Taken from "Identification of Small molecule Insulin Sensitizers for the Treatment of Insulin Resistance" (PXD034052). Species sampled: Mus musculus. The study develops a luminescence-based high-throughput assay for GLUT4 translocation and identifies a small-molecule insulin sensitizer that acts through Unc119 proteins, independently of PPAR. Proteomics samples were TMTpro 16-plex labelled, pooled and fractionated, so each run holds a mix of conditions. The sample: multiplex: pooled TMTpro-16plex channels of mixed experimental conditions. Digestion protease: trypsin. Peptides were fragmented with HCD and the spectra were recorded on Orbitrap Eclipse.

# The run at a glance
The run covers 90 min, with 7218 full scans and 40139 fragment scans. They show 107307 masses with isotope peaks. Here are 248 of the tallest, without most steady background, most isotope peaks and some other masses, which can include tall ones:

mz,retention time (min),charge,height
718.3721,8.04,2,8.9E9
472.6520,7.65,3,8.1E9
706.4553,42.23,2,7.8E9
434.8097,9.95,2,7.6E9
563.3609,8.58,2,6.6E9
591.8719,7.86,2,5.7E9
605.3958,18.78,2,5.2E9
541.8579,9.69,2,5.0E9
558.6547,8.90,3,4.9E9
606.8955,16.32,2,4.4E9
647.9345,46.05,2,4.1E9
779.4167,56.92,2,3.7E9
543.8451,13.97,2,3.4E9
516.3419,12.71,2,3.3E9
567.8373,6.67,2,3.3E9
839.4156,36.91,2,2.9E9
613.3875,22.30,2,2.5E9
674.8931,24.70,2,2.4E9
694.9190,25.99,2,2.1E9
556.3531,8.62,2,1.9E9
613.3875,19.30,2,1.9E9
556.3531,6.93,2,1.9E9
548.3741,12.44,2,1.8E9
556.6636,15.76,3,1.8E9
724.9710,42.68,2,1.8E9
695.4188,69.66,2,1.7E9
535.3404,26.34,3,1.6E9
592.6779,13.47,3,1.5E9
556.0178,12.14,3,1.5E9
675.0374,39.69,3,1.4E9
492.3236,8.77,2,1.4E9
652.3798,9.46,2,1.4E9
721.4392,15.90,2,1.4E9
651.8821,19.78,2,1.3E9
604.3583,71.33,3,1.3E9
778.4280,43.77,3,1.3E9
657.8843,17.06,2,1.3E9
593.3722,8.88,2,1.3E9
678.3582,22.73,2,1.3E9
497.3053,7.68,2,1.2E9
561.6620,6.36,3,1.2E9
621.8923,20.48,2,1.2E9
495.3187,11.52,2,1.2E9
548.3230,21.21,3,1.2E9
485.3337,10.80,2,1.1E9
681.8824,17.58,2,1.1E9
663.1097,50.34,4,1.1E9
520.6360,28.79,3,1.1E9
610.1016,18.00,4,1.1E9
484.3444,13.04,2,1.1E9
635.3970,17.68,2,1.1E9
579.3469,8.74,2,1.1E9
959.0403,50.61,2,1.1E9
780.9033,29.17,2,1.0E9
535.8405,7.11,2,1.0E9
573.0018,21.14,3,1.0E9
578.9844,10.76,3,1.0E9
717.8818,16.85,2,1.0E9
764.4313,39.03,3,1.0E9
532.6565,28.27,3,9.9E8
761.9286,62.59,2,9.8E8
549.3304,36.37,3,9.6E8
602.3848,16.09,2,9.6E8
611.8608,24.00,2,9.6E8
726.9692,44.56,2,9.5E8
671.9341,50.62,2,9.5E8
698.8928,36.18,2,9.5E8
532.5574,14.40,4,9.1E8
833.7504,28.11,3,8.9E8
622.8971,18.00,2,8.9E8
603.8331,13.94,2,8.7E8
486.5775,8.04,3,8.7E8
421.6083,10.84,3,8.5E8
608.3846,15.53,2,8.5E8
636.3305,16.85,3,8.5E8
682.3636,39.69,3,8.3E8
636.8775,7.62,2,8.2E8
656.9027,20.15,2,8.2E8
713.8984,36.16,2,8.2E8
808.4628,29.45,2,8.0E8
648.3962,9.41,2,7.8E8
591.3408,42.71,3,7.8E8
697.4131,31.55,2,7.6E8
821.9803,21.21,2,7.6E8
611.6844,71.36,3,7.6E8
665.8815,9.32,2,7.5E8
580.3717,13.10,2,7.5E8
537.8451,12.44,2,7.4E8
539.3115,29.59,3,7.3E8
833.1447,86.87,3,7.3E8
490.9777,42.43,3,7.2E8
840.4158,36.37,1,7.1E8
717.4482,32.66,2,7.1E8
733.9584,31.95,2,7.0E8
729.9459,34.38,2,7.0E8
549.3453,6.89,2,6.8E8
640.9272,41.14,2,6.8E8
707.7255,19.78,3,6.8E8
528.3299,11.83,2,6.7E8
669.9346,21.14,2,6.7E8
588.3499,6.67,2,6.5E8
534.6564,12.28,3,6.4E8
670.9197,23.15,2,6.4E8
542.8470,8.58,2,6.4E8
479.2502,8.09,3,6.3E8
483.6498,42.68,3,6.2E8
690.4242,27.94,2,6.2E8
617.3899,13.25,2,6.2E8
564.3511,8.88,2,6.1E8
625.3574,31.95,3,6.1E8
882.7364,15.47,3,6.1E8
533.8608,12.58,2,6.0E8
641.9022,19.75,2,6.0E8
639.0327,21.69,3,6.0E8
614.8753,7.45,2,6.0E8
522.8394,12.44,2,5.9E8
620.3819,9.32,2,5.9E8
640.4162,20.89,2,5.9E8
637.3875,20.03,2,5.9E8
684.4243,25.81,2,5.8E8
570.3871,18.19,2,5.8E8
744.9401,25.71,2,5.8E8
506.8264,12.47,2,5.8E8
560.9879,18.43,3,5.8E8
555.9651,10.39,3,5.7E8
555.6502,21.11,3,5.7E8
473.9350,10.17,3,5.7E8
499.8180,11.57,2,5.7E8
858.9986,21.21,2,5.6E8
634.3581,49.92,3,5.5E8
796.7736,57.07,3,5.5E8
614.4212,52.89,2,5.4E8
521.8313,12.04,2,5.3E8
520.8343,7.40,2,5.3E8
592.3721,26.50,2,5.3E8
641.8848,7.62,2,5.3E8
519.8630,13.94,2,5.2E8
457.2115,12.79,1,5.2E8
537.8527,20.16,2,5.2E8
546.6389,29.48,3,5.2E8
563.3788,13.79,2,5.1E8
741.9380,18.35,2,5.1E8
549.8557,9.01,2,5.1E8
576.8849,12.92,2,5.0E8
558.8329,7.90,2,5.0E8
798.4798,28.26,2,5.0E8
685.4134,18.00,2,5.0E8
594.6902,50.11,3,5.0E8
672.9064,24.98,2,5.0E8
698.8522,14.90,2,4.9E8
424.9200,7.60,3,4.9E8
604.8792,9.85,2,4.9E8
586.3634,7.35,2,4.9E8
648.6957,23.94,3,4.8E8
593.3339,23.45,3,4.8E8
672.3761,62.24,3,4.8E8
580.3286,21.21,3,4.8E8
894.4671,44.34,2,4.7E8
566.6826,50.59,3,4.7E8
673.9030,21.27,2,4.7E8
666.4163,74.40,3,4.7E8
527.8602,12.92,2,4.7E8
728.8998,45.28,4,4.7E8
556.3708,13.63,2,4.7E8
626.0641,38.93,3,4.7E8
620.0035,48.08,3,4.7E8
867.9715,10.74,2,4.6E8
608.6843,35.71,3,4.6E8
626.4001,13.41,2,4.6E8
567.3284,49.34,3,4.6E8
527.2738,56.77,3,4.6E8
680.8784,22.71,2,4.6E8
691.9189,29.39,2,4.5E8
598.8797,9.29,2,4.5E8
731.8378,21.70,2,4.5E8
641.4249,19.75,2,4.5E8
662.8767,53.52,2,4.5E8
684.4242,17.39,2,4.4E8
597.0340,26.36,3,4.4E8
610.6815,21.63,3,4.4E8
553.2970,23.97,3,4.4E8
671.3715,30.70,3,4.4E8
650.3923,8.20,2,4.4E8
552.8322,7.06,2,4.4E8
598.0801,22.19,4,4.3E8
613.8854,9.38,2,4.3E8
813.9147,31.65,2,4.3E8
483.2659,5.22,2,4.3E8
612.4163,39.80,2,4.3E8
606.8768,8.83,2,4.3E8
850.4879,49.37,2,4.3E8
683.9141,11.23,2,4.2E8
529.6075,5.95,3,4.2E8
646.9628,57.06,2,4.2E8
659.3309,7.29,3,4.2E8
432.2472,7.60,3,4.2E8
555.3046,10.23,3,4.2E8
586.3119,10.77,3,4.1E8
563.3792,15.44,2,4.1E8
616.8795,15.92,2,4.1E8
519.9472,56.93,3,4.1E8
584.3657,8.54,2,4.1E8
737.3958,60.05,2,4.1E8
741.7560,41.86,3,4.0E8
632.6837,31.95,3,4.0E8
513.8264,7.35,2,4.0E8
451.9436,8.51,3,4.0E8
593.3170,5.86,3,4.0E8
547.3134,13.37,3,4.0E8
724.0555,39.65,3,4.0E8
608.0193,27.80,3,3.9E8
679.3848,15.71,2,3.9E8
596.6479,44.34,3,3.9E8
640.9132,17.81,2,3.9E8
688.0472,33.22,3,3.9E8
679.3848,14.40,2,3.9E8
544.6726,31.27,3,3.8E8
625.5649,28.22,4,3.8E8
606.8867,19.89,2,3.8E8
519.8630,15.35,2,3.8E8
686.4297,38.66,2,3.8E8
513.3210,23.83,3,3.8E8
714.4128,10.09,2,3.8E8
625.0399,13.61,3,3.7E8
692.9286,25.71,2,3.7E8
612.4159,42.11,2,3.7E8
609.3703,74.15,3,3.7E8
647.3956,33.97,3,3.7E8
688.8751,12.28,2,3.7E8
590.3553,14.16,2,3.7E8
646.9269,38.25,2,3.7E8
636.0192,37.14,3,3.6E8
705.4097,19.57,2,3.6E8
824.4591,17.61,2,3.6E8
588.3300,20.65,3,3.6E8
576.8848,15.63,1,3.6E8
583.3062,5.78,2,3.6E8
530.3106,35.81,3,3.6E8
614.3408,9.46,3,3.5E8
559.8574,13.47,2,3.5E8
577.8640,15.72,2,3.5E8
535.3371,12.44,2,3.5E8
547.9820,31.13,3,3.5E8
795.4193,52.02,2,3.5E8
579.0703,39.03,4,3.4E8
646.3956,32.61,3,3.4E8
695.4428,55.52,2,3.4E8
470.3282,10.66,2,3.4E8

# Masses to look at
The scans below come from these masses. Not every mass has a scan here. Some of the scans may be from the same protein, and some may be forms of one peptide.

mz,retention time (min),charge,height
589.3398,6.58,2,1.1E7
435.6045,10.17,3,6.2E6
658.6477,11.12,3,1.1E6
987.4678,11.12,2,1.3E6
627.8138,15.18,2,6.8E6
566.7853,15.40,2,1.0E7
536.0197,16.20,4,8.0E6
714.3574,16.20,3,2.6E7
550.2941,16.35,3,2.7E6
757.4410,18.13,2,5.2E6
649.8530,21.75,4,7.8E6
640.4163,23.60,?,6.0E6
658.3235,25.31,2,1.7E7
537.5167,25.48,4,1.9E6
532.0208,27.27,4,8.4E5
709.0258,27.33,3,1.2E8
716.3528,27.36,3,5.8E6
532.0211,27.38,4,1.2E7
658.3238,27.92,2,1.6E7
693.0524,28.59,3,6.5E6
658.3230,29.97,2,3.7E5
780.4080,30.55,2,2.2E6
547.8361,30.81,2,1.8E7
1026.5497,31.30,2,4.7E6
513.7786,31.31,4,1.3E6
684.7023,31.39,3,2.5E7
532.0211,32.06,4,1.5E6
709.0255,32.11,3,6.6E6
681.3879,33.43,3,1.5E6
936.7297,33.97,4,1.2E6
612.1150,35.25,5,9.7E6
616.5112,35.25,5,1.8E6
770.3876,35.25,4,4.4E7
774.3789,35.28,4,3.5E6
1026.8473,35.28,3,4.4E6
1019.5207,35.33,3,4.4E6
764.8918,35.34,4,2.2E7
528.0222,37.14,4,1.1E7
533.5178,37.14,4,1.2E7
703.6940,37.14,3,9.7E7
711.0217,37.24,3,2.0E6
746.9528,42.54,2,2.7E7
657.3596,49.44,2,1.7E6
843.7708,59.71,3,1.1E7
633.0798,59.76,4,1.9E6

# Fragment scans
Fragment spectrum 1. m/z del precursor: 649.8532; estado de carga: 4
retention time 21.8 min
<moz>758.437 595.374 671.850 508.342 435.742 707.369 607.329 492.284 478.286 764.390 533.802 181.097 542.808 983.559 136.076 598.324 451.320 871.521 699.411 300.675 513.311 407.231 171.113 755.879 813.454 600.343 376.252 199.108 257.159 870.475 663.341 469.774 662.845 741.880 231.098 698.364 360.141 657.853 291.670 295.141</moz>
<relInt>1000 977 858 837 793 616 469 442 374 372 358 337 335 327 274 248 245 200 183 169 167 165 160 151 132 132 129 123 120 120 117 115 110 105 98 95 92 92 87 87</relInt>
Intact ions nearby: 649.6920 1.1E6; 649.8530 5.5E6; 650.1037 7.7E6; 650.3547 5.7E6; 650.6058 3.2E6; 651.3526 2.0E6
Annotated peaks: 451.32 y1, 508.34 y2, 595.37 y3, 758.44 y4, 871.52 y5, 376.25 b1, 513.31 b2, 257.16 b2++, 600.34 b3, 300.68 b3++, 699.41 b4, 813.45 b5, 407.23 b5++, 870.48 b6, 435.74 b6++, 983.56 b7, 492.28 b7++, 542.81 b8++, 607.33 b9++, 671.85 b10++, 707.37 b11++, 764.39 b12++, 291.67 b3-H2O++, 533.80 b8-H2O++, 598.32 b9-H2O++, 662.85 b10-H2O++, 663.34 b10-NH3++, 698.36 b11-H2O++, 755.88 b12-NH3++, 171.11 internal GI, 181.10 internal PT-H2O, 199.11 internal PT, 231.10 internal TE, 360.14 internal TEE, 136.08 Y immonium
First choice: (tmtpro)-AHSVNGITEEANPTIYSGK(tmtpro), almost certain, 99%
Source protein: Cold shock domain-containing protein E1 (Csde1, Q91W50)

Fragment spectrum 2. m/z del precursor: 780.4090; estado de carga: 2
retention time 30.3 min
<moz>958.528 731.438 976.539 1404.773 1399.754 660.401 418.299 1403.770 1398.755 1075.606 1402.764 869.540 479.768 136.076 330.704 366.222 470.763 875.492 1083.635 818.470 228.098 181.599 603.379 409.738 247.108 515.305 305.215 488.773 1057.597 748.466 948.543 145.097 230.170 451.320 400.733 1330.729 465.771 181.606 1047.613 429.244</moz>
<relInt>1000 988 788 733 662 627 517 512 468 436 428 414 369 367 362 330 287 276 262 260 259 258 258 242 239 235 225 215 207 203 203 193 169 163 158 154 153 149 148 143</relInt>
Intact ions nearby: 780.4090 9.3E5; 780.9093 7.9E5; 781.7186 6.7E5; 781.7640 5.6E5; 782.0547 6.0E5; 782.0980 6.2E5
Annotated peaks: 418.30 b1, 603.38 b3, 660.40 b4, 731.44 b5, 818.47 b6, 875.49 b7, 976.54 b8, 1075.61 b9, 958.53 b8-H2O, 1057.60 b9-H2O, 948.54 a8, 1047.61 a9, 136.08 Y immonium, 305.22 cleaved tag
First choice: (tmtpro)-IGQGASGTVYTAM, almost certain, 99%
Source protein: Serine/threonine-protein kinase PAK 1 (Pak1, O88643)

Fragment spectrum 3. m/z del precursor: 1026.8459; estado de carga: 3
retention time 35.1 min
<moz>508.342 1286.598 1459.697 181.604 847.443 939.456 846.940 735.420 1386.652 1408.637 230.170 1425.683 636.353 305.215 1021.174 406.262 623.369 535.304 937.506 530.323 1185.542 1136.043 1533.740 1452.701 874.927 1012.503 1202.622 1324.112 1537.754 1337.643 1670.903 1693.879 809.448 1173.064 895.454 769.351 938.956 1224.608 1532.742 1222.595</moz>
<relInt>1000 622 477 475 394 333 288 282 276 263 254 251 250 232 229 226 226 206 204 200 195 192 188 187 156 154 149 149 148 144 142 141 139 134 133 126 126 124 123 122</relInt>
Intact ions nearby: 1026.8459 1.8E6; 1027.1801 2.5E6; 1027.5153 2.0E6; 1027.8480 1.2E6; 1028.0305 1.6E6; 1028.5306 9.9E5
Annotated peaks: 508.34 y2, 623.37 y3, 809.45 y4, 937.51 y5, 1202.62 y7, 1670.90 y12, 406.26 b1, 535.30 b2, 636.35 b3, 735.42 b4, 895.45 b5, 1408.64 b9, 1021.17 precursor-NH3+++, 305.22 cleaved tag
First choice: (tmtpro)-TETVC(cam)TFQDGALVQHQQWDGK(tmtpro) with a sodium ion in place of a proton (+21.982 Da); the site is not settled, highly likely, 90%
Source protein: Fatty acid-binding protein 5 (Fabp5, Q05816)

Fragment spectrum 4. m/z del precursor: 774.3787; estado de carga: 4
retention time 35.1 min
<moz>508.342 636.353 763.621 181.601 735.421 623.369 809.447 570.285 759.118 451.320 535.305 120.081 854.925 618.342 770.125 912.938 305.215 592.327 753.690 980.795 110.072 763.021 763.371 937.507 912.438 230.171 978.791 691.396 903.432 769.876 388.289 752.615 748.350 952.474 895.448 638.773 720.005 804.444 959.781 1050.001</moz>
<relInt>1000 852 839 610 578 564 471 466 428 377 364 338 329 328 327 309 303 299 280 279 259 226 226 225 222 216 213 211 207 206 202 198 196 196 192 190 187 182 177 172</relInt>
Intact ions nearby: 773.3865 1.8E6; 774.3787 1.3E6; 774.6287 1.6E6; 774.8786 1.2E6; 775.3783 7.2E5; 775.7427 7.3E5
Annotated peaks: no ion series assigned
First choice: none found

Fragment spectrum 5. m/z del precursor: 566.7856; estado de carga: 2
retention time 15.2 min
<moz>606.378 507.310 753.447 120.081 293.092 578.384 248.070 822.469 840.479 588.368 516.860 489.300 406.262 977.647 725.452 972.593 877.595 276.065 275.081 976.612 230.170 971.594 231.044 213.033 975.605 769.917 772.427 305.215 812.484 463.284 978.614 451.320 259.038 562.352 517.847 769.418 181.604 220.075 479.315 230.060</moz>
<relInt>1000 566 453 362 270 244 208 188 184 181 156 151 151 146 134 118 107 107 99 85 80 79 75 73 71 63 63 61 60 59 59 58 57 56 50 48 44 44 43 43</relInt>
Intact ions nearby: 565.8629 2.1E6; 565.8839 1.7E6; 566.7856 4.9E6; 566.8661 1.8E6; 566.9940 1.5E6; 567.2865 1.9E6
Annotated peaks: 293.09 y2, 406.26 b1, 507.31 b2, 606.38 b3, 753.45 b4, 840.48 b5, 275.08 y2-H2O, 276.07 y2-NH3, 489.30 b2-H2O, 588.37 b3-H2O, 822.47 b5-H2O, 479.32 a2, 578.38 a3, 725.45 a4, 812.48 a5, 220.08 internal SC(cam)-CO, 230.06 internal SC(cam)-H2O, 248.07 internal SC(cam), 120.08 F immonium, 305.22 cleaved tag
First choice: (tmtpro)-TTVFSC(cam)N, highly likely, 95%
Source protein: Fatty acid-binding protein 5 (Fabp5, Q05816)

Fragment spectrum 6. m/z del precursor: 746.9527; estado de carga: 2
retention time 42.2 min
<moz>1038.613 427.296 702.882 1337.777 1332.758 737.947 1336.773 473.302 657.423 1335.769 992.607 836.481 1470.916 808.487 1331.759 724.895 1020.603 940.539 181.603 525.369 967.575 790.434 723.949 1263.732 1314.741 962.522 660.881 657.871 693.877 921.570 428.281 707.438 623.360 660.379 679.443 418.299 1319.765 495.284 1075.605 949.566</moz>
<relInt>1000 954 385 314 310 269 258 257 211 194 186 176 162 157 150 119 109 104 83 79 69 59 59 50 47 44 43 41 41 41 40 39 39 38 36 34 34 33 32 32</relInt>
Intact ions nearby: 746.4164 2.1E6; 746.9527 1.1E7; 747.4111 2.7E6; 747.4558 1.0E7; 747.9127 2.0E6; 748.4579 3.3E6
Annotated peaks: no ion series assigned
First choice: unassigned

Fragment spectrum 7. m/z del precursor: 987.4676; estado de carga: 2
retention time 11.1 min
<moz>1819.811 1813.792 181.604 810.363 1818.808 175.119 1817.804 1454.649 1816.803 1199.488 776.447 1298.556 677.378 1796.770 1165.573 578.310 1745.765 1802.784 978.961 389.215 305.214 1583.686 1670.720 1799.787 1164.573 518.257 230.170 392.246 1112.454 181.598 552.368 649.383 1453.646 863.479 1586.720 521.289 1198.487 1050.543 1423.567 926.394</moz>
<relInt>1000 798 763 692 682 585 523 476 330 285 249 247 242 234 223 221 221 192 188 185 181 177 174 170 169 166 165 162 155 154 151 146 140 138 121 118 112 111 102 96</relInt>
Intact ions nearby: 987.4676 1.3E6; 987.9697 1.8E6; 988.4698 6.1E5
Annotated peaks: 175.12 y1, 389.22 y3, 518.26 y4, 810.36 y6, 1198.49 y10, 1453.65 y13, 392.25 b1, 521.29 b2, 578.31 b3, 677.38 b4, 776.45 b5, 863.48 b6, 1164.57 b9, 649.38 a4, 978.96 precursor-NH3++, 305.21 cleaved tag, 1165.57 b9 isotope
First choice: (tmtpro)-SEGVVSGEDYEEVDR, almost certain, 99%
Source protein: E3 ubiquitin-protein ligase ZNF598 (Znf598, Q80YR4)

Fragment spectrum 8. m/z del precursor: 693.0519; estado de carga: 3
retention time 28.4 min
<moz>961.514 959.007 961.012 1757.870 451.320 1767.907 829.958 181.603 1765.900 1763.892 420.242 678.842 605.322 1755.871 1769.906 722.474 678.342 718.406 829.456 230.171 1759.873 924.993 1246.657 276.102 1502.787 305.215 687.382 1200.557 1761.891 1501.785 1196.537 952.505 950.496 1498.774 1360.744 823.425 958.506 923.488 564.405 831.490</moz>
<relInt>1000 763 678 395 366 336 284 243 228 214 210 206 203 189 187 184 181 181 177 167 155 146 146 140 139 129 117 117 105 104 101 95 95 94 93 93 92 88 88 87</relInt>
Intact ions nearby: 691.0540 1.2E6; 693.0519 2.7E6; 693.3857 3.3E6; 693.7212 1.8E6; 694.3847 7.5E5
Annotated peaks: 451.32 y1, 564.41 y2, 722.47 y4, 1246.66 y10, 829.46 y14++, 420.24 b1, 605.32 b3, 718.41 b4, 831.49 b5, 687.38 precursor-NH3+++, 305.22 cleaved tag, 829.96 y14++ isotope
First choice: (tmtpro)-DGQLIATGSADASIK(tmtpro) with a sodium ion in place of a proton (+21.982 Da) (unlocalised), highly likely, 90%
Source protein: Cleavage stimulation factor subunit 1 (Cstf1, Q99LC2)

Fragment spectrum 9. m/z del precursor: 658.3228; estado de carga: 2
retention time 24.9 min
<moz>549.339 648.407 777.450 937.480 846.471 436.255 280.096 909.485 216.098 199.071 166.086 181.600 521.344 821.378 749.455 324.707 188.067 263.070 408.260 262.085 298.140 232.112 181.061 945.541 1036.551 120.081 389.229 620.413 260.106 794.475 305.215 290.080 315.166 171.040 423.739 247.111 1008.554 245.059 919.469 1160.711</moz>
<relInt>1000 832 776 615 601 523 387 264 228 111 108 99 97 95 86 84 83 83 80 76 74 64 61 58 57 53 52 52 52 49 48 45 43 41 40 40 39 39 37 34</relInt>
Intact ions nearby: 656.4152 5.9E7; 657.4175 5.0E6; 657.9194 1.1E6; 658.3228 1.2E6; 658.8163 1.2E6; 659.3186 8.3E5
Annotated peaks: 280.10 y2, 436.26 b1, 549.34 b2, 648.41 b3, 777.45 b4, 937.48 b5, 1036.55 b6, 216.10 y2-CH4SO, 262.09 y2-H2O, 263.07 y2-NH3, 315.17 y3-CH4SO, 919.47 b5-H2O, 408.26 a1, 521.34 a2, 620.41 a3, 749.46 a4, 909.49 a5, 1008.55 a6, 232.11 internal C(cam)V-CO, 247.11 internal VM(ox), 260.11 internal C(cam)V, 290.08 internal EC(cam), 305.22 cleaved tag
First choice: (tmtpro)-MIVEC(cam)VM(ox)N, almost certain, 99%
Source protein: Fatty acid-binding protein 5 (Fabp5, Q05816)

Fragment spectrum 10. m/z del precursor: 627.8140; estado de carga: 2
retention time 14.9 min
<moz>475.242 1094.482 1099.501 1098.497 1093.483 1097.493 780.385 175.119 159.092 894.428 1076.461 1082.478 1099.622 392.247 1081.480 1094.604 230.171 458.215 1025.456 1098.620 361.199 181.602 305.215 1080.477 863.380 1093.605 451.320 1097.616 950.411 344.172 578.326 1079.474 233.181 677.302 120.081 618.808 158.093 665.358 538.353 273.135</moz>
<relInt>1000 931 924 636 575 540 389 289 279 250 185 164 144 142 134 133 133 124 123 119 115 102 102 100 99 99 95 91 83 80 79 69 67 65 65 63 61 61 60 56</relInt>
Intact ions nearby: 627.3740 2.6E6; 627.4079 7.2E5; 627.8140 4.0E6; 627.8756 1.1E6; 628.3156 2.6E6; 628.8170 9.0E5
Annotated peaks: 175.12 y1, 361.20 y2, 475.24 y3, 677.30 y5, 863.38 y6, 392.25 b1, 578.33 b2, 665.36 b3, 780.39 b4, 894.43 b5, 158.09 y1-NH3, 344.17 y2-NH3, 458.22 y3-NH3, 618.81 precursor-H2O++, 159.09 W immonium, 305.22 cleaved tag
First choice: (tmtpro)-SWSDNWR, almost certain, 99%
Source protein: 5'(3')-deoxyribonucleotidase, cytosolic type (Nt5c, Q9JM14)

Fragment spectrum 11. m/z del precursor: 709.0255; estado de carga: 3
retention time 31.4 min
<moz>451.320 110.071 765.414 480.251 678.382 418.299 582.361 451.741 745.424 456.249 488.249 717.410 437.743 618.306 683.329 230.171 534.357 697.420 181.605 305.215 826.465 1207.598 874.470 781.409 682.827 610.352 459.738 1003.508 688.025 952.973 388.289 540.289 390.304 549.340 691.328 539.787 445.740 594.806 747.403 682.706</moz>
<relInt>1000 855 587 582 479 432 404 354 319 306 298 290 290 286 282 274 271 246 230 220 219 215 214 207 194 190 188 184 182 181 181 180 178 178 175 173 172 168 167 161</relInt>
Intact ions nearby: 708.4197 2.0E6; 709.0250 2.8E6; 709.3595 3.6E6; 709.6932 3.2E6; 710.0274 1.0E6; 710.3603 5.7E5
Annotated peaks: 451.32 y1, 582.36 y2, 745.42 y3, 874.47 y4, 1003.51 y5, 1207.60 y7, 418.30 b1, 549.34 b2, 678.38 b3, 765.41 b4, 459.74 b5++, 488.25 b6++, 747.40 b4-H2O, 390.30 a1, 110.07 H immonium, 305.22 cleaved tag
First choice: (tmtpro)-LMESH(ox)GFEEYMK(tmtpro), almost certain, 98%
Source protein: Fatty acid-binding protein 5 (Fabp5, Q05816)

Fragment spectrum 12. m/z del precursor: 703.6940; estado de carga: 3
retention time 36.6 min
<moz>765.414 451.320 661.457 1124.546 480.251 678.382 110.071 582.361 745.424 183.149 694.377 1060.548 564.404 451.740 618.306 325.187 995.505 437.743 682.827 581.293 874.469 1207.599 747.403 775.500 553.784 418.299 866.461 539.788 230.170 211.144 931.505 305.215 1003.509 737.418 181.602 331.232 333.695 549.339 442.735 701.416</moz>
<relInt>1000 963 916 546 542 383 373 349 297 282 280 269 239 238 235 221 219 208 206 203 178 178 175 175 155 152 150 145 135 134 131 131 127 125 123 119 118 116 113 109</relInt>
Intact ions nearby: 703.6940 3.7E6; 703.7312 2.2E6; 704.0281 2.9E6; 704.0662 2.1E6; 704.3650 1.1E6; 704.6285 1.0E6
Against scan 11, this peptide measures about 15.99 Da lighter. The peaks in common include that scan's b3, b4, y1, y2, y3, y4, y5 and y7. Shifted by that mass, divided by the ion's charge: scan 11's b5++ to 451.74, b6++ to 480.25.
Annotated peaks: 451.32 y1, 582.36 y2, 745.42 y3, 874.47 y4, 1003.51 y5, 1207.60 y7, 418.30 b1, 549.34 b2, 678.38 b3, 765.41 b4, 451.74 b5++, 480.25 b6++, 553.78 b7++, 618.31 b8++, 682.83 b9++, 747.40 b4-H2O, 442.74 b5-H2O++, 737.42 a4, 110.07 H immonium, 305.22 cleaved tag
First choice: (tmtpro)-LMESHGFEEYMK(tmtpro), almost certain, 99%
Source protein: Fatty acid-binding protein 5 (Fabp5, Q05816)
Likely also present: (tmtpro)-M(ox)EIATEEPLNPIK(tmtpro), 3+, precursor 703.73. Ions: 564.40 y2, 581.29 b2, 661.46 y3, 694.38 b3, 775.50 y4, 866.46 b5, 995.51 b6, 1124.55 b7

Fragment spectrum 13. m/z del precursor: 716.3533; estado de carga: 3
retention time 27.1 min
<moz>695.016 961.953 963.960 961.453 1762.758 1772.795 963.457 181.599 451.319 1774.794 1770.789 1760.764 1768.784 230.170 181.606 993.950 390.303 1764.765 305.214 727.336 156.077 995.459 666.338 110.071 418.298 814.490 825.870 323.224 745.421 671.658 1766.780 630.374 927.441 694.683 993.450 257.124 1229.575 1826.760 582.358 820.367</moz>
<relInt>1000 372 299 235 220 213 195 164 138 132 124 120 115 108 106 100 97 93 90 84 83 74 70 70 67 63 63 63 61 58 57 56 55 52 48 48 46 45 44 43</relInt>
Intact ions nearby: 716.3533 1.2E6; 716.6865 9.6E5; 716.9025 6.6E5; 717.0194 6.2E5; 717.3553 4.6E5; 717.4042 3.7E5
Annotated peaks: 451.32 y1, 582.36 y2, 745.42 y3, 1229.58 y7, 727.34 y9++, 418.30 b1, 630.37 b3-CH4SO, 390.30 a1, 695.02 precursor-CH4SO+++, 110.07 H immonium, 305.21 cleaved tag
First choice: (tmtpro)-LM(ox)ESHGFEEYMK(tmtpro) + a sodium ion in place of a proton (+21.982 Da) (site open), about even, 40%
Source protein: Fatty acid-binding protein 5 (Fabp5, Q05816), if the peptide is right

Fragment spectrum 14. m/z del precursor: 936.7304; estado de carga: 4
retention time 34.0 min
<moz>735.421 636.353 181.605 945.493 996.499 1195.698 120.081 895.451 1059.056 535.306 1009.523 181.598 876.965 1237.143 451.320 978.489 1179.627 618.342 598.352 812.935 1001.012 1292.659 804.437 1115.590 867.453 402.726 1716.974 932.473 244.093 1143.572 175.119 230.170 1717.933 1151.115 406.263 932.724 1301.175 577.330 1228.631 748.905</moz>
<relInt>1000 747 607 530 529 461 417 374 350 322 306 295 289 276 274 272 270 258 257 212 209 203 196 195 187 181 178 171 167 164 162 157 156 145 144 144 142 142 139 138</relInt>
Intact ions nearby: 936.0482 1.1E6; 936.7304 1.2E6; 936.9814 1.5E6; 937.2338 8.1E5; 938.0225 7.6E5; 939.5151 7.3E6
Relative to scan 3, the neutral mass is about 665.38 Da heavier. Recurring here: that scan's b1, b2, b3, b4 and b5.
Annotated peaks: 175.12 y1, 577.33 y5, 1195.70 y8, 598.35 y8++, 748.91 y10++, 812.94 y11++, 876.97 y12++, 945.49 y13++, 1009.52 y14++, 1059.06 y15++, 1115.59 y16++, 1151.12 y17++, 1179.63 y18++, 1237.14 y19++, 1301.18 y20++, 406.26 b1, 535.31 b2, 636.35 b3, 735.42 b4, 895.45 b5, 996.50 b6, 1143.57 b7, 1001.01 y14-NH3++, 1228.63 y19-NH3++, 1292.66 y20-NH3++, 618.34 b3-H2O, 978.49 b6-H2O, 867.45 a5, 932.47 precursor-NH3++++, 244.09 internal QD, 120.08 F immonium, 932.72 precursor-NH3++++ isotope
First choice: (tmtpro)-TETVC(cam)TFQDGALVQHQQWDGK(tmtpro)ESTITR, almost certain, 99%
Source protein: Fatty acid-binding protein 5 (Fabp5, Q05816)

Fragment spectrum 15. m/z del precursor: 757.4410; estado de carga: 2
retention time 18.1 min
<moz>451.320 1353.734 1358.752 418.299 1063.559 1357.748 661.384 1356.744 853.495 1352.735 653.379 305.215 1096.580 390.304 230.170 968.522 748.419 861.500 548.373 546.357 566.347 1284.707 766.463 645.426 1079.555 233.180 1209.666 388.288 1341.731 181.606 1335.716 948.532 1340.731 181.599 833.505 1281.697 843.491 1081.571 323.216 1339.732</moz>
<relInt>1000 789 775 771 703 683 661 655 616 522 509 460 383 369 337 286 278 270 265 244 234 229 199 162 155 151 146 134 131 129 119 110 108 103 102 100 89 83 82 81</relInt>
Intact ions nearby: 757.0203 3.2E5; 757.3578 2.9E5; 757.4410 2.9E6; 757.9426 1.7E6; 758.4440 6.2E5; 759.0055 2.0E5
Annotated peaks: 451.32 y1, 566.35 y2, 653.38 y3, 766.46 y4, 853.50 y5, 968.52 y6, 1096.58 y7, 418.30 b1, 546.36 b2, 661.38 b3, 748.42 b4, 861.50 b5, 948.53 b6, 1063.56 b7, 1079.56 y7-NH3, 843.49 b5-H2O, 390.30 a1, 833.51 a5, 305.22 cleaved tag
First choice: (tmtpro)-IQDSLSDK(tmtpro), almost certain, 99%
Source protein: Serum paraoxonase/lactonase 3 (Pon3, Q62087)

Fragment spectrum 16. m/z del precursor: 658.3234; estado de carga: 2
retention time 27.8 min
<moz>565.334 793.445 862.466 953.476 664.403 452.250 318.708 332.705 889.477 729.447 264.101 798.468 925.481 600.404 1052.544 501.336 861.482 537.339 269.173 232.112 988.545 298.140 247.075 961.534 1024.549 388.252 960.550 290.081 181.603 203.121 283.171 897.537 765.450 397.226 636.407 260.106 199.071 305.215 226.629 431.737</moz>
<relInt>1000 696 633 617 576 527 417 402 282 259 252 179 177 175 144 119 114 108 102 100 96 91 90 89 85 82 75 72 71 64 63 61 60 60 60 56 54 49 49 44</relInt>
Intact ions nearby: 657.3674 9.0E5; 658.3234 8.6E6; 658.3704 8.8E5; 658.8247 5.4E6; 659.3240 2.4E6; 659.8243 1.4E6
Annotated peaks: 264.10 y2, 452.25 b1, 565.33 b2, 664.40 b3, 793.45 b4, 953.48 b5, 1052.54 b6, 247.08 y2-NH3, 501.34 b2-CH4SO, 600.40 b3-CH4SO, 729.45 b4-CH4SO, 889.48 b5-CH4SO, 988.55 b6-CH4SO, 537.34 a2, 636.41 a3, 765.45 a4, 925.48 a5, 1024.55 a6, 232.11 internal C(cam)V-CO, 260.11 internal C(cam)V, 290.08 internal EC(cam), 305.22 cleaved tag
First choice: (tmtpro)-M(ox)IVEC(cam)VMN, almost certain, 99%
Source protein: Fatty acid-binding protein 5 (Fabp5, Q05816)

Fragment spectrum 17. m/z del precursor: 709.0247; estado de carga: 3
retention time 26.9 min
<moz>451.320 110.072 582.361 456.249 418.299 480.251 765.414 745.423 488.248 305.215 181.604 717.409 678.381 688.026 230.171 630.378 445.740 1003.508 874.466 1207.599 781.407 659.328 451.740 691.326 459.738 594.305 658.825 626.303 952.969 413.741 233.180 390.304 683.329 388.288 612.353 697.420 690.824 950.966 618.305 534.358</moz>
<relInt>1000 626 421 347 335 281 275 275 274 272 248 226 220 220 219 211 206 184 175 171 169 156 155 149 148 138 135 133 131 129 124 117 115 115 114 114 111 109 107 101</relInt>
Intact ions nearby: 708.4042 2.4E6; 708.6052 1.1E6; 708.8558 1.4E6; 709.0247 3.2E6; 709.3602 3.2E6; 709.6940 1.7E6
The same precursor as scan 11, but 5 min earlier. A modification may sit on another residue here, which would move the fragments between the two sites. The peaks in common include scan 11's b5++, b6++, y1, y2, y3, y4, y5 and y7.
Annotated peaks: 451.32 y1, 582.36 y2, 745.42 y3, 874.47 y4, 1003.51 y5, 1207.60 y7, 418.30 b1, 781.41 b4, 459.74 b5++, 488.25 b6++, 626.30 b8++, 690.82 b9++, 630.38 b3-CH4SO, 717.41 b4-CH4SO, 390.30 a1, 110.07 H immonium, 305.22 cleaved tag, 691.33 b9++ isotope
First choice: (tmtpro)-LM(ox)ESHGFEEYMK(tmtpro), highly likely, 95%
Source protein: Fatty acid-binding protein 5 (Fabp5, Q05816)

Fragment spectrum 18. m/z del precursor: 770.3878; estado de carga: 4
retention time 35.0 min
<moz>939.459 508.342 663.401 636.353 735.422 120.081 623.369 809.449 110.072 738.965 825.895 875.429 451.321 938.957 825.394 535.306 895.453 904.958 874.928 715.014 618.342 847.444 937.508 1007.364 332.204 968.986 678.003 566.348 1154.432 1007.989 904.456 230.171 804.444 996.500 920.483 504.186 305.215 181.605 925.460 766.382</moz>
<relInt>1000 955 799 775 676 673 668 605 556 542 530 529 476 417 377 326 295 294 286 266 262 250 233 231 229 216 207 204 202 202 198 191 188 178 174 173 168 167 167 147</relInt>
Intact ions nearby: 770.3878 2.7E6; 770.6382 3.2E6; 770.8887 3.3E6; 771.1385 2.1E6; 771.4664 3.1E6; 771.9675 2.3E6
Same neutral mass as scan 3, at another charge and at about the same time. The peaks in common include scan 3's b2, b3, b4, b5, y2, y3, y4 and y5.
Annotated peaks: 451.32 y1, 508.34 y2, 623.37 y3, 809.45 y4, 937.51 y5, 904.46 y13++, 535.31 b2, 636.35 b3, 735.42 b4, 895.45 b5, 996.50 b6, 920.48 y5-NH3, 618.34 b3-H2O, 110.07 H immonium, 120.08 F immonium, 305.22 cleaved tag, 904.96 y13++ isotope
First choice: (tmtpro)-TETVC(cam)TFQDGALVQHQQWDGK(tmtpro) plus a sodium ion in place of a proton (+21.982 Da), site not determined, highly likely, 90%
Source protein: Fatty acid-binding protein 5 (Fabp5, Q05816)

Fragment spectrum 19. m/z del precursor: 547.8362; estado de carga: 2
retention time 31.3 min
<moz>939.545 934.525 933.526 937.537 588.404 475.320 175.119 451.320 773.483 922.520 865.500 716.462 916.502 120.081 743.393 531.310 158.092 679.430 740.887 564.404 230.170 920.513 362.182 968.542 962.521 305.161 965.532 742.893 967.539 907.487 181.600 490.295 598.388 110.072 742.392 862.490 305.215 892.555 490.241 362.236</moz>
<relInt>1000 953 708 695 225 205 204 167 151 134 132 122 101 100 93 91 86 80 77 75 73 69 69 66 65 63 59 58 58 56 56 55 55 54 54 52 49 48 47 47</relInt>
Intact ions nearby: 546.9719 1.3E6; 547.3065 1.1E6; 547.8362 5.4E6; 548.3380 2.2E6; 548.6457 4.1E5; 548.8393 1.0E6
Annotated peaks: 175.12 y1, 362.24 b1, 475.32 b2, 588.40 b3, 716.46 b4, 773.48 b5, 158.09 y1-NH3, 305.16 y2-NH3, 362.18 y3-NH3, 490.24 y4-NH3, 120.08 F immonium, 305.22 cleaved tag
First choice: (tmtpro)-GLLQGFR, almost certain, 98%
Source protein: 5'(3')-deoxyribonucleotidase, cytosolic type (Nt5c, Q9JM14) (or a close relative)

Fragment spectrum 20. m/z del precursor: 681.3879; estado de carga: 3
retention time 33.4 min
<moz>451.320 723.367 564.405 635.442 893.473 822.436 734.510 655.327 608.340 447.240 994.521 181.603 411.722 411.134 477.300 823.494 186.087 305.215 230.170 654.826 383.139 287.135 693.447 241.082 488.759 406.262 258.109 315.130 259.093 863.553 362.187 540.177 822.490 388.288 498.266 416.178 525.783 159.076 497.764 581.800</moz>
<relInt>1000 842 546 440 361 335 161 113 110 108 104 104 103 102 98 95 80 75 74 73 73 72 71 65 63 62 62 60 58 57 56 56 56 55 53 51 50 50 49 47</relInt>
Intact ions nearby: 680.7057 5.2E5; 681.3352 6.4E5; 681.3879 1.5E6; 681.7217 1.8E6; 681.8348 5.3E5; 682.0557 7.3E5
Annotated peaks: 451.32 y1, 564.41 y2, 635.44 y3, 734.51 y4, 863.55 y5, 406.26 b1, 477.30 b2, 608.34 b3, 723.37 b4, 822.44 b5, 893.47 b6, 994.52 b7, 159.08 internal TG, 186.09 internal GQ, 258.11 internal QE, 287.14 internal TGQ, 315.13 internal GQE, 416.18 internal TGQE, 305.22 cleaved tag
First choice: (tmtpro)-TAMDVATGQEVAIK(tmtpro), almost certain, 99%
Source protein: Serine/threonine-protein kinase PAK 1 (Pak1, O88643)

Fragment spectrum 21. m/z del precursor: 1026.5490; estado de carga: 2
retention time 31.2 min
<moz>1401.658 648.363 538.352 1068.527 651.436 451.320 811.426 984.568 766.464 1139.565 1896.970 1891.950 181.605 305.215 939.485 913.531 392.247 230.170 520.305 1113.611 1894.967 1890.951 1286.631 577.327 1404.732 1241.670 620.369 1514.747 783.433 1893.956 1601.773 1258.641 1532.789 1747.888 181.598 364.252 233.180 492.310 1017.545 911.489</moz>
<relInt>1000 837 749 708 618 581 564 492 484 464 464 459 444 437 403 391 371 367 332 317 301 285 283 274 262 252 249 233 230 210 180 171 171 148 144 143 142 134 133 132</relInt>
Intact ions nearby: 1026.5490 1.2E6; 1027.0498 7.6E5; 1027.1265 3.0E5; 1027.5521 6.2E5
Annotated peaks: 451.32 y1, 538.35 y2, 651.44 y3, 766.46 y4, 913.53 y5, 984.57 y6, 1113.61 y7, 1241.67 y8, 1404.73 y9, 1532.79 y11, 392.25 b1, 520.31 b2, 577.33 b3, 648.36 b4, 811.43 b5, 939.49 b6, 1068.53 b7, 1139.57 b8, 1286.63 b9, 1401.66 b10, 1514.75 b11, 1601.77 b12, 364.25 a1, 492.31 a2, 620.37 a4, 783.43 a5, 911.49 a6, 1258.64 a9, 1017.55 precursor-H2O++, 305.22 cleaved tag
First choice: (tmtpro)-SQGAYQEAFDISK(tmtpro), almost certain, 99%
Source protein: 14-3-3 protein theta (Ywhaq, P68254)

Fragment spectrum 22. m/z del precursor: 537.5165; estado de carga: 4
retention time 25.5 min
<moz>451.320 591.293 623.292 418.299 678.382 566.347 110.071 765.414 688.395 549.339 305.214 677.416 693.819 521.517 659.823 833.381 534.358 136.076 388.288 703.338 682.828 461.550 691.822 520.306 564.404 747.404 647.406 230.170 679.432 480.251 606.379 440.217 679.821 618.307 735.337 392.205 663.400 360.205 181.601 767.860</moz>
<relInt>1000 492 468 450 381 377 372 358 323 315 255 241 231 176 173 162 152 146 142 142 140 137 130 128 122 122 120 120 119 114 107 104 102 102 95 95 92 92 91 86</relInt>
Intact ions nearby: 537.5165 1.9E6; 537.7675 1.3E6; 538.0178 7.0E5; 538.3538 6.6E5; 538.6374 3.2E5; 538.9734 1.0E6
Against scan 11, the neutral mass is about 21.98 Da heavier. The peaks in common include scan 11's b1, b2, b3, b4 and y1.
Annotated peaks: 451.32 y1, 623.29 y7++, 691.82 y8++, 461.55 y8+++, 735.34 y9++, 418.30 b1, 549.34 b2, 678.38 b3, 765.41 b4, 480.25 b6++, 618.31 b8++, 693.82 b9++, 534.36 y2-CH4SO, 591.29 y7-CH4SO++, 659.82 y8-CH4SO++, 703.34 y9-CH4SO++, 747.40 b4-H2O, 521.52 precursor-CH4SO++++, 110.07 H immonium, 136.08 Y immonium, 305.21 cleaved tag
First choice: (tmtpro)-LMESHGFEEYM(ox)K(tmtpro) plus a sodium ion in place of a proton (+21.982 Da), site not determined, highly likely, 90%
Source protein: Fatty acid-binding protein 5 (Fabp5, Q05816)

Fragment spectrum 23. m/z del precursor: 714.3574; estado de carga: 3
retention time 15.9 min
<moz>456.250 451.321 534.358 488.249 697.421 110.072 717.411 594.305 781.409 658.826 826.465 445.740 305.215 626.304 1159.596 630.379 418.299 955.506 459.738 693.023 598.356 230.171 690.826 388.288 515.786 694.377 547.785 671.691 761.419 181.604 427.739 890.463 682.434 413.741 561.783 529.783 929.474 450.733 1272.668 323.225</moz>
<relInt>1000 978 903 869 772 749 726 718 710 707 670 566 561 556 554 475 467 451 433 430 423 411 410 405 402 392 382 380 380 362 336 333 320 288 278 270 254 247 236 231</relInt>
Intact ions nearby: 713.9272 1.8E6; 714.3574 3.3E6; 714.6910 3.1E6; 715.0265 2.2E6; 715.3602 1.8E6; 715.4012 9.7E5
Relative to scan 11, this peptide measures about 16.00 Da heavier. Shared peaks include that scan's b1, b5++, b6++ and y1. Moved by the same mass: scan 11's b3 to 694.38, b4 to 781.41, y2 to 598.36, y3 to 761.42, y4 to 890.46.
Annotated peaks: 451.32 y1, 598.36 y2, 761.42 y3, 890.46 y4, 418.30 b1, 694.38 b3, 781.41 b4, 459.74 b5++, 488.25 b6++, 561.78 b7++, 626.30 b8++, 690.83 b9++, 534.36 y2-CH4SO, 697.42 y3-CH4SO, 826.47 y4-CH4SO, 955.51 y5-CH4SO, 1159.60 y7-CH4SO, 630.38 b3-CH4SO, 717.41 b4-CH4SO, 450.73 b5-H2O++, 693.02 precursor-CH4SO+++, 110.07 H immonium, 305.22 cleaved tag
First choice: (tmtpro)-LM(ox)ESHGFEEYM(ox)K(tmtpro), almost certain, 99%
Source protein: Fatty acid-binding protein 5 (Fabp5, Q05816)

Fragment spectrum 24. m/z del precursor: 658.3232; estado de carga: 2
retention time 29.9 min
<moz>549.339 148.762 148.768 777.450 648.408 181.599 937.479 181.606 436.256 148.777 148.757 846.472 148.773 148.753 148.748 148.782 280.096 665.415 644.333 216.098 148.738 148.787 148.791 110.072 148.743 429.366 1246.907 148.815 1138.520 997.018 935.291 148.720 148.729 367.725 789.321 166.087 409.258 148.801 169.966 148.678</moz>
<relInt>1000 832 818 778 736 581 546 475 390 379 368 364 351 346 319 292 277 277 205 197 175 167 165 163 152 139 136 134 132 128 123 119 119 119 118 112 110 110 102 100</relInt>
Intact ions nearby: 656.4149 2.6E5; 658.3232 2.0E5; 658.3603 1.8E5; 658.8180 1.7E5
The same precursor as scan 9, but 5 min later. Recurring here: that scan's b1, b2, b3, b4, b5 and y2.
Annotated peaks: 280.10 y2, 436.26 b1, 549.34 b2, 648.41 b3, 777.45 b4, 937.48 b5, 216.10 y2-CH4SO
First choice: (tmtpro)-MIVEC(cam)VM(ox)N, almost certain, 99%
Source protein: Fatty acid-binding protein 5 (Fabp5, Q05816)

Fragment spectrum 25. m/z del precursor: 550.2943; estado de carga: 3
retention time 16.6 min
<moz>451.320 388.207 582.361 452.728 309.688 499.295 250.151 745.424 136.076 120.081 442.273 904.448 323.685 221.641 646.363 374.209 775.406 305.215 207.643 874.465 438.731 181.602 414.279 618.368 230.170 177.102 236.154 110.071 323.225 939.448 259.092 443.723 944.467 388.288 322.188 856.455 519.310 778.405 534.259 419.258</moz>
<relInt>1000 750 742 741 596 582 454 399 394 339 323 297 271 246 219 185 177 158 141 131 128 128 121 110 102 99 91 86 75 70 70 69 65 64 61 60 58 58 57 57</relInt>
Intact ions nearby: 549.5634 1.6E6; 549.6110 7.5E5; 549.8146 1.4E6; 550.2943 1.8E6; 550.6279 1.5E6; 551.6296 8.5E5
Compared with scan 12, this peptide measures about 460.20 Da lighter. Recurring here: that scan's y1, y2, y3 and y4. Shifted by that mass, divided by the ion's charge: that scan's b5++ to 221.64 (b1++ here), b6++ to 250.15 (b2++ here), b7++ to 323.69 (b3++ here), b8++ to 388.21 (b4++ here), b9++ to 452.73 (b5++ here).
Annotated peaks: 451.32 y1, 582.36 y2, 745.42 y3, 874.47 y4, 442.27 b1, 221.64 b1++, 499.30 b2, 250.15 b2++, 646.36 b3, 323.69 b3++, 775.41 b4, 388.21 b4++, 904.45 b5, 452.73 b5++, 534.26 b6++, 856.46 y4-H2O, 443.72 b5-H2O++, 414.28 a1, 618.37 a3, 259.09 internal EE, 110.07 H immonium, 120.08 F immonium, 136.08 Y immonium, 305.22 cleaved tag
First choice: (tmtpro)-HGFEEYMK(tmtpro), almost certain, 99%
Source protein: Fatty acid-binding protein 5 (Fabp5, Q05816)

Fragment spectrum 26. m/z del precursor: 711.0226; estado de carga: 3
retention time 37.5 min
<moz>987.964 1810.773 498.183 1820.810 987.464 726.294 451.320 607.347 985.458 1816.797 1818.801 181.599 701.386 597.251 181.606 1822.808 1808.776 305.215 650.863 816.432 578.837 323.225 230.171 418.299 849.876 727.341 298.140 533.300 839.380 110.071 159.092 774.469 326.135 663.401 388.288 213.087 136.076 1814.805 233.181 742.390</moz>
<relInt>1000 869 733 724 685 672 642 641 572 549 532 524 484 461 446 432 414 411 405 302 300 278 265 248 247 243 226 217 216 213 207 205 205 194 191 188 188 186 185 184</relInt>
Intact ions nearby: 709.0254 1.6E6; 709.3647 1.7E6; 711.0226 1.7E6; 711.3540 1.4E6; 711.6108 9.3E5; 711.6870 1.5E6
Annotated peaks: no ion series assigned
First choice: no confident match

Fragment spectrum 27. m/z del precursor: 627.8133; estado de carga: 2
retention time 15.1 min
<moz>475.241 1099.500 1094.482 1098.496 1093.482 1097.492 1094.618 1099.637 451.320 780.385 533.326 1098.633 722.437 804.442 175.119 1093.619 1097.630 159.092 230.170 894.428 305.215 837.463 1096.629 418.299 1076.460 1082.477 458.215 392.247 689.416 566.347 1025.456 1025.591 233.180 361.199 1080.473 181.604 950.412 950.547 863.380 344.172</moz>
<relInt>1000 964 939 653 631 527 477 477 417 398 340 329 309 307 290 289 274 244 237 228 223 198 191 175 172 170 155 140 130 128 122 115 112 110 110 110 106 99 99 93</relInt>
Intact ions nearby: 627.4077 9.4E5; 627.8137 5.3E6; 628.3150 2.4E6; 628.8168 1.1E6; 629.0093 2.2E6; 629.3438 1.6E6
The same precursor as scan 10 and at about the same time. Shared peaks include that scan's b1, b4, b5, y1, y2, y3 and y6.
Annotated peaks: 175.12 y1, 361.20 y2, 475.24 y3, 863.38 y6, 392.25 b1, 780.39 b4, 894.43 b5, 344.17 y2-NH3, 458.22 y3-NH3, 159.09 W immonium, 305.22 cleaved tag
First choice: (tmtpro)-SWSDNWR, highly likely, 95%
Source protein: 5'(3')-deoxyribonucleotidase, cytosolic type (Nt5c, Q9JM14)

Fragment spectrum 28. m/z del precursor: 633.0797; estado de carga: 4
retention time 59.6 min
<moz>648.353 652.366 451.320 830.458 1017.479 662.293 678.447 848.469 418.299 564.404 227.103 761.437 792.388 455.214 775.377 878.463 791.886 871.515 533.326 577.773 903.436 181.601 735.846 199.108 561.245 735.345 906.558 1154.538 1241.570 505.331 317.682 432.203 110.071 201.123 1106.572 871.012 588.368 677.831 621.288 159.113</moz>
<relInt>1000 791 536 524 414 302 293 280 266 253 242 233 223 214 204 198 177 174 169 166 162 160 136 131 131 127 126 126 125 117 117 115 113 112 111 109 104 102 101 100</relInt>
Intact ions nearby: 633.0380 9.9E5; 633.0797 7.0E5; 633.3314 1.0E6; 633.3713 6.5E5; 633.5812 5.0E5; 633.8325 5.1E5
Annotated peaks: 432.20 y3, 561.25 y4, 662.29 y5, 775.38 y6, 903.44 y7, 1017.48 y8, 1154.54 y9, 577.77 y9++, 1241.57 y10, 621.29 y10++, 677.83 y11++, 735.35 y12++, 791.89 y13++, 418.30 b1, 533.33 b2, 648.35 b3, 761.44 b4, 848.47 b5, 830.46 b5-H2O, 505.33 a2, 201.12 internal LS, 110.07 H immonium, 735.85 y12++ isotope, 792.39 y13++ isotope
First choice: (tmtpro)-LDDLSVLDLSHNQLTEC(cam)PR, almost certain, 99%
Source protein: Protein flightless-1 homolog (Flii, Q9JJ28)

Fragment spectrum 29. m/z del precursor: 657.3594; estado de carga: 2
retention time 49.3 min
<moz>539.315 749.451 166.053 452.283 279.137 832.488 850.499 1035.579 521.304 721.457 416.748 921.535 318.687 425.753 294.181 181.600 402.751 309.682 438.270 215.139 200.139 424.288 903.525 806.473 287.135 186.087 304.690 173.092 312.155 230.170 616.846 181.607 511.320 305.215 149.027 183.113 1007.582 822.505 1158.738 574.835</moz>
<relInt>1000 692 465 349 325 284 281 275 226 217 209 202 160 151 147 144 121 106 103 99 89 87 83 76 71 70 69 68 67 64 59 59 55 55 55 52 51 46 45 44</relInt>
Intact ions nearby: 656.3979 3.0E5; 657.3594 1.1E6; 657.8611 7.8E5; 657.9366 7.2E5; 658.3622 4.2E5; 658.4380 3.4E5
Annotated peaks: 166.05 y1, 279.14 y2, 452.28 b1, 539.32 b2, 749.45 b4, 850.50 b5, 921.54 b6, 1035.58 b7, 215.14 y2-CH4SO, 521.30 b2-H2O, 832.49 b5-H2O, 903.53 b6-H2O, 424.29 a1, 511.32 a2, 721.46 a4, 822.51 a5, 1007.58 a7, 173.09 internal TA, 186.09 internal AN, 287.14 internal TAN, 305.22 cleaved tag
First choice: (tmtpro)-FSPLTANLM(ox), almost certain, 99%
Source protein: ATP synthase peripheral stalk subunit OSCP, mitochondrial (Atp5po, Q9DB20)

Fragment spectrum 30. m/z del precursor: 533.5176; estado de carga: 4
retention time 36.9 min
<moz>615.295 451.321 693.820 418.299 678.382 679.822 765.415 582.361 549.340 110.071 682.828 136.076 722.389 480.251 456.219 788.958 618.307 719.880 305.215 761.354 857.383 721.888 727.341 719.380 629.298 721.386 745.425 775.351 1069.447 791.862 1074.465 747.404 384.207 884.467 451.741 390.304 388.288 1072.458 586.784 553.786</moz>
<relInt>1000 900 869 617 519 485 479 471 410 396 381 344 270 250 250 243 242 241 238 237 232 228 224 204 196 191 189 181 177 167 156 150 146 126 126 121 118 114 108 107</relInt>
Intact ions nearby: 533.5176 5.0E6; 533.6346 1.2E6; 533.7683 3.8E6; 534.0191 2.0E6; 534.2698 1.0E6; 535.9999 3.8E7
Relative to scan 22, this peptide measures about 16.00 Da lighter. Recurring here: that scan's b1, b2, b3, b4, b6++, b9++ and y1. Moved by the same mass, divided by the ion's charge: that scan's y7++ to 615.30, y8+++ to 456.22, y9++ to 727.34.
Annotated peaks: 451.32 y1, 582.36 y2, 745.43 y3, 586.78 y6++, 615.30 y7++, 456.22 y8+++, 727.34 y9++, 791.86 y10++, 857.38 y11++, 418.30 b1, 549.34 b2, 678.38 b3, 765.42 b4, 451.74 b5++, 480.25 b6++, 553.79 b7++, 629.30 b8++, 693.82 b9++, 775.35 b10++, 747.40 b4-H2O, 884.47 b5-H2O, 390.30 a1, 110.07 H immonium, 136.08 Y immonium, 305.22 cleaved tag
First choice: (tmtpro)-LMESHGFEEYMK(tmtpro), carrying a sodium ion in place of a proton (+21.982 Da) at an undetermined site, highly likely, 90%
Source protein: Fatty acid-binding protein 5 (Fabp5, Q05816)

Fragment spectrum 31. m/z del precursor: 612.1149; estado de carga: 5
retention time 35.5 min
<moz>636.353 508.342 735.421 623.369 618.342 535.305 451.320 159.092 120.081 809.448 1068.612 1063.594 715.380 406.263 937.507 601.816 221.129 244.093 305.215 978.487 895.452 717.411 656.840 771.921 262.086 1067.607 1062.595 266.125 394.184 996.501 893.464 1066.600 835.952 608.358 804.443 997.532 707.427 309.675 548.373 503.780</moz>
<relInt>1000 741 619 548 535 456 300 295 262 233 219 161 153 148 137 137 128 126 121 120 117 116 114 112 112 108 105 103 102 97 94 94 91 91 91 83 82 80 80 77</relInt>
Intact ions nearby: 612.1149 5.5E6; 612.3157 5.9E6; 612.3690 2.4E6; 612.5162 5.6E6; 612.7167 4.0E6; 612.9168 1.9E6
Relative to scan 3, this peptide measures about 21.98 Da lighter. Shared peaks include that scan's b2, b3, b4, b5, y2, y3, y4 and y5.
Annotated peaks: 451.32 y1, 508.34 y2, 623.37 y3, 809.45 y4, 937.51 y5, 601.82 y7++, 715.38 y9++, 771.92 y10++, 835.95 y12++, 893.46 y13++, 406.26 b1, 535.31 b2, 636.35 b3, 735.42 b4, 895.45 b5, 996.50 b6, 656.84 y8-H2O++, 618.34 b3-H2O, 717.41 b4-H2O, 978.49 b6-H2O, 608.36 a3, 707.43 a4, 244.09 internal QD, 262.09 internal C(cam)T, 266.13 internal QH, 394.18 internal QHQ, 120.08 F immonium, 159.09 W immonium, 305.22 cleaved tag
First choice: (tmtpro)-TETVC(cam)TFQDGALVQHQQWDGK(tmtpro), almost certain, 99%
Source protein: Fatty acid-binding protein 5 (Fabp5, Q05816)

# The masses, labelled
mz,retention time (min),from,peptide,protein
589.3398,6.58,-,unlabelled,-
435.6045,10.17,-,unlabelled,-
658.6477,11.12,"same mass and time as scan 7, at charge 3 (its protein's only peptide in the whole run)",(tmtpro)-SEGVVSGEDYEEVDR,Znf598 (rests on one peptide)
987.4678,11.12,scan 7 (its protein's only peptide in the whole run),(tmtpro)-SEGVVSGEDYEEVDR,Znf598 (rests on one peptide)
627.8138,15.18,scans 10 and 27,(tmtpro)-SWSDNWR,Nt5c
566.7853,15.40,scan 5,(tmtpro)-TTVFSC(cam)N,Fabp5
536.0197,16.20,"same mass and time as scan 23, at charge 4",(tmtpro)-LM(ox)ESHGFEEYM(ox)K(tmtpro),Fabp5
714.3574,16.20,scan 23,(tmtpro)-LM(ox)ESHGFEEYM(ox)K(tmtpro),Fabp5
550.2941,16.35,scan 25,(tmtpro)-HGFEEYMK(tmtpro),Fabp5
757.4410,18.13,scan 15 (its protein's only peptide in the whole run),(tmtpro)-IQDSLSDK(tmtpro),Pon3 (rests on one peptide)
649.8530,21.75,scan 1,(tmtpro)-AHSVNGITEEANPTIYSGK(tmtpro),Csde1
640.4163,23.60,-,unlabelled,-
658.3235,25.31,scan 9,(tmtpro)-MIVEC(cam)VM(ox)N,Fabp5
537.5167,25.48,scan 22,"(tmtpro)-LMESHGFEEYM(ox)K(tmtpro) plus a sodium ion in place of a proton (+21.982 Da), site not determined",Fabp5
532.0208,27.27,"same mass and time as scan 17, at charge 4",(tmtpro)-LM(ox)ESHGFEEYMK(tmtpro),Fabp5
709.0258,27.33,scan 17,(tmtpro)-LM(ox)ESHGFEEYMK(tmtpro),Fabp5
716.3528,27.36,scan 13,"(tmtpro)-LM(ox)ESHGFEEYMK(tmtpro) plus a sodium ion in place of a proton (+21.982 Da), site not determined (only a guess)","Fabp5, if the peptide is right"
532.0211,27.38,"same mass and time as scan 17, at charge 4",(tmtpro)-LM(ox)ESHGFEEYMK(tmtpro),Fabp5
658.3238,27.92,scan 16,(tmtpro)-M(ox)IVEC(cam)VMN,Fabp5
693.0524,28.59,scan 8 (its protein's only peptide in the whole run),"(tmtpro)-DGQLIATGSADASIK(tmtpro) plus a sodium ion in place of a proton (+21.982 Da), site not determined",Cstf1 (rests on one peptide)
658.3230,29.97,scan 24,(tmtpro)-MIVEC(cam)VM(ox)N,Fabp5
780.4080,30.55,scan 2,(tmtpro)-IGQGASGTVYTAM,Pak1
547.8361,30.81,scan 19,(tmtpro)-GLLQGFR,Nt5c (or a close relative)
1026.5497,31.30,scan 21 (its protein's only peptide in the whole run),(tmtpro)-SQGAYQEAFDISK(tmtpro),Ywhaq (rests on one peptide)
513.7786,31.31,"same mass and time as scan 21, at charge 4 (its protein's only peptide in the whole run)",(tmtpro)-SQGAYQEAFDISK(tmtpro),Ywhaq (rests on one peptide)
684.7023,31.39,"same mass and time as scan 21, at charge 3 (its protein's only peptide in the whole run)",(tmtpro)-SQGAYQEAFDISK(tmtpro),Ywhaq (rests on one peptide)
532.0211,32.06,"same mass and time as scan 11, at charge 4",(tmtpro)-LMESH(ox)GFEEYMK(tmtpro),Fabp5
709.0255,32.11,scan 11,(tmtpro)-LMESH(ox)GFEEYMK(tmtpro),Fabp5
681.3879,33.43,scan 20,(tmtpro)-TAMDVATGQEVAIK(tmtpro),Pak1
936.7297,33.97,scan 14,(tmtpro)-TETVC(cam)TFQDGALVQHQQWDGK(tmtpro)ESTITR,Fabp5
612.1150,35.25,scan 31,(tmtpro)-TETVC(cam)TFQDGALVQHQQWDGK(tmtpro),Fabp5
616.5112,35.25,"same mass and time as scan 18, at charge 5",(tmtpro)-TETVC(cam)TFQDGALVQHQQWDGK(tmtpro) with a sodium ion in place of a proton (+21.982 Da) (unlocalised),Fabp5
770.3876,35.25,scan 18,(tmtpro)-TETVC(cam)TFQDGALVQHQQWDGK(tmtpro) with a sodium ion in place of a proton (+21.982 Da); the site is not settled,Fabp5
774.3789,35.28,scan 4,unlabelled,-
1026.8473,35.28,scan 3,"(tmtpro)-TETVC(cam)TFQDGALVQHQQWDGK(tmtpro) plus a sodium ion in place of a proton (+21.982 Da), site not determined",Fabp5
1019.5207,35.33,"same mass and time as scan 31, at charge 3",(tmtpro)-TETVC(cam)TFQDGALVQHQQWDGK(tmtpro),Fabp5
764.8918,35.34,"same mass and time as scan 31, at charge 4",(tmtpro)-TETVC(cam)TFQDGALVQHQQWDGK(tmtpro),Fabp5
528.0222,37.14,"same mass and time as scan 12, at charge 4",(tmtpro)-LMESHGFEEYMK(tmtpro),Fabp5
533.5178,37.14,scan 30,"(tmtpro)-LMESHGFEEYMK(tmtpro), carrying a sodium ion in place of a proton (+21.982 Da) at an undetermined site",Fabp5
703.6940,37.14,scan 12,(tmtpro)-LMESHGFEEYMK(tmtpro),Fabp5
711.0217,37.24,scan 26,unlabelled,-
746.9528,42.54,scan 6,unlabelled,-
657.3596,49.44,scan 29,(tmtpro)-FSPLTANLM(ox),Atp5po
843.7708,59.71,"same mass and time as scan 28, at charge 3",(tmtpro)-LDDLSVLDLSHNQLTEC(cam)PR,Flii
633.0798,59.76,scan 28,(tmtpro)-LDDLSVLDLSHNQLTEC(cam)PR,Flii

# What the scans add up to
- Scans 2 and 20: 2 peptides of Serine/threonine-protein kinase PAK 1 (Pak1, O88643). These scans cover residues 276-299 of its 545 residues.
- Scans 3, 5, 9, 11, 12, 14, 16, 17, 18, 22, 23, 24, 25, 30 and 31: 6 peptides of Fatty acid-binding protein 5 (Fabp5, Q05816). These scans cover residues 13-24, 62-68, 83-109 and 116-123 of its 135 residues. Scan 13 may belong here too.
- Scans 10, 19 and 27: 2 peptides of 5'(3')-deoxyribonucleotidase, cytosolic type (Nt5c, Q9JM14). These scans cover residues 23-29 and 184-190 of its 200 residues. 1 of the peptides could also come from a close relative.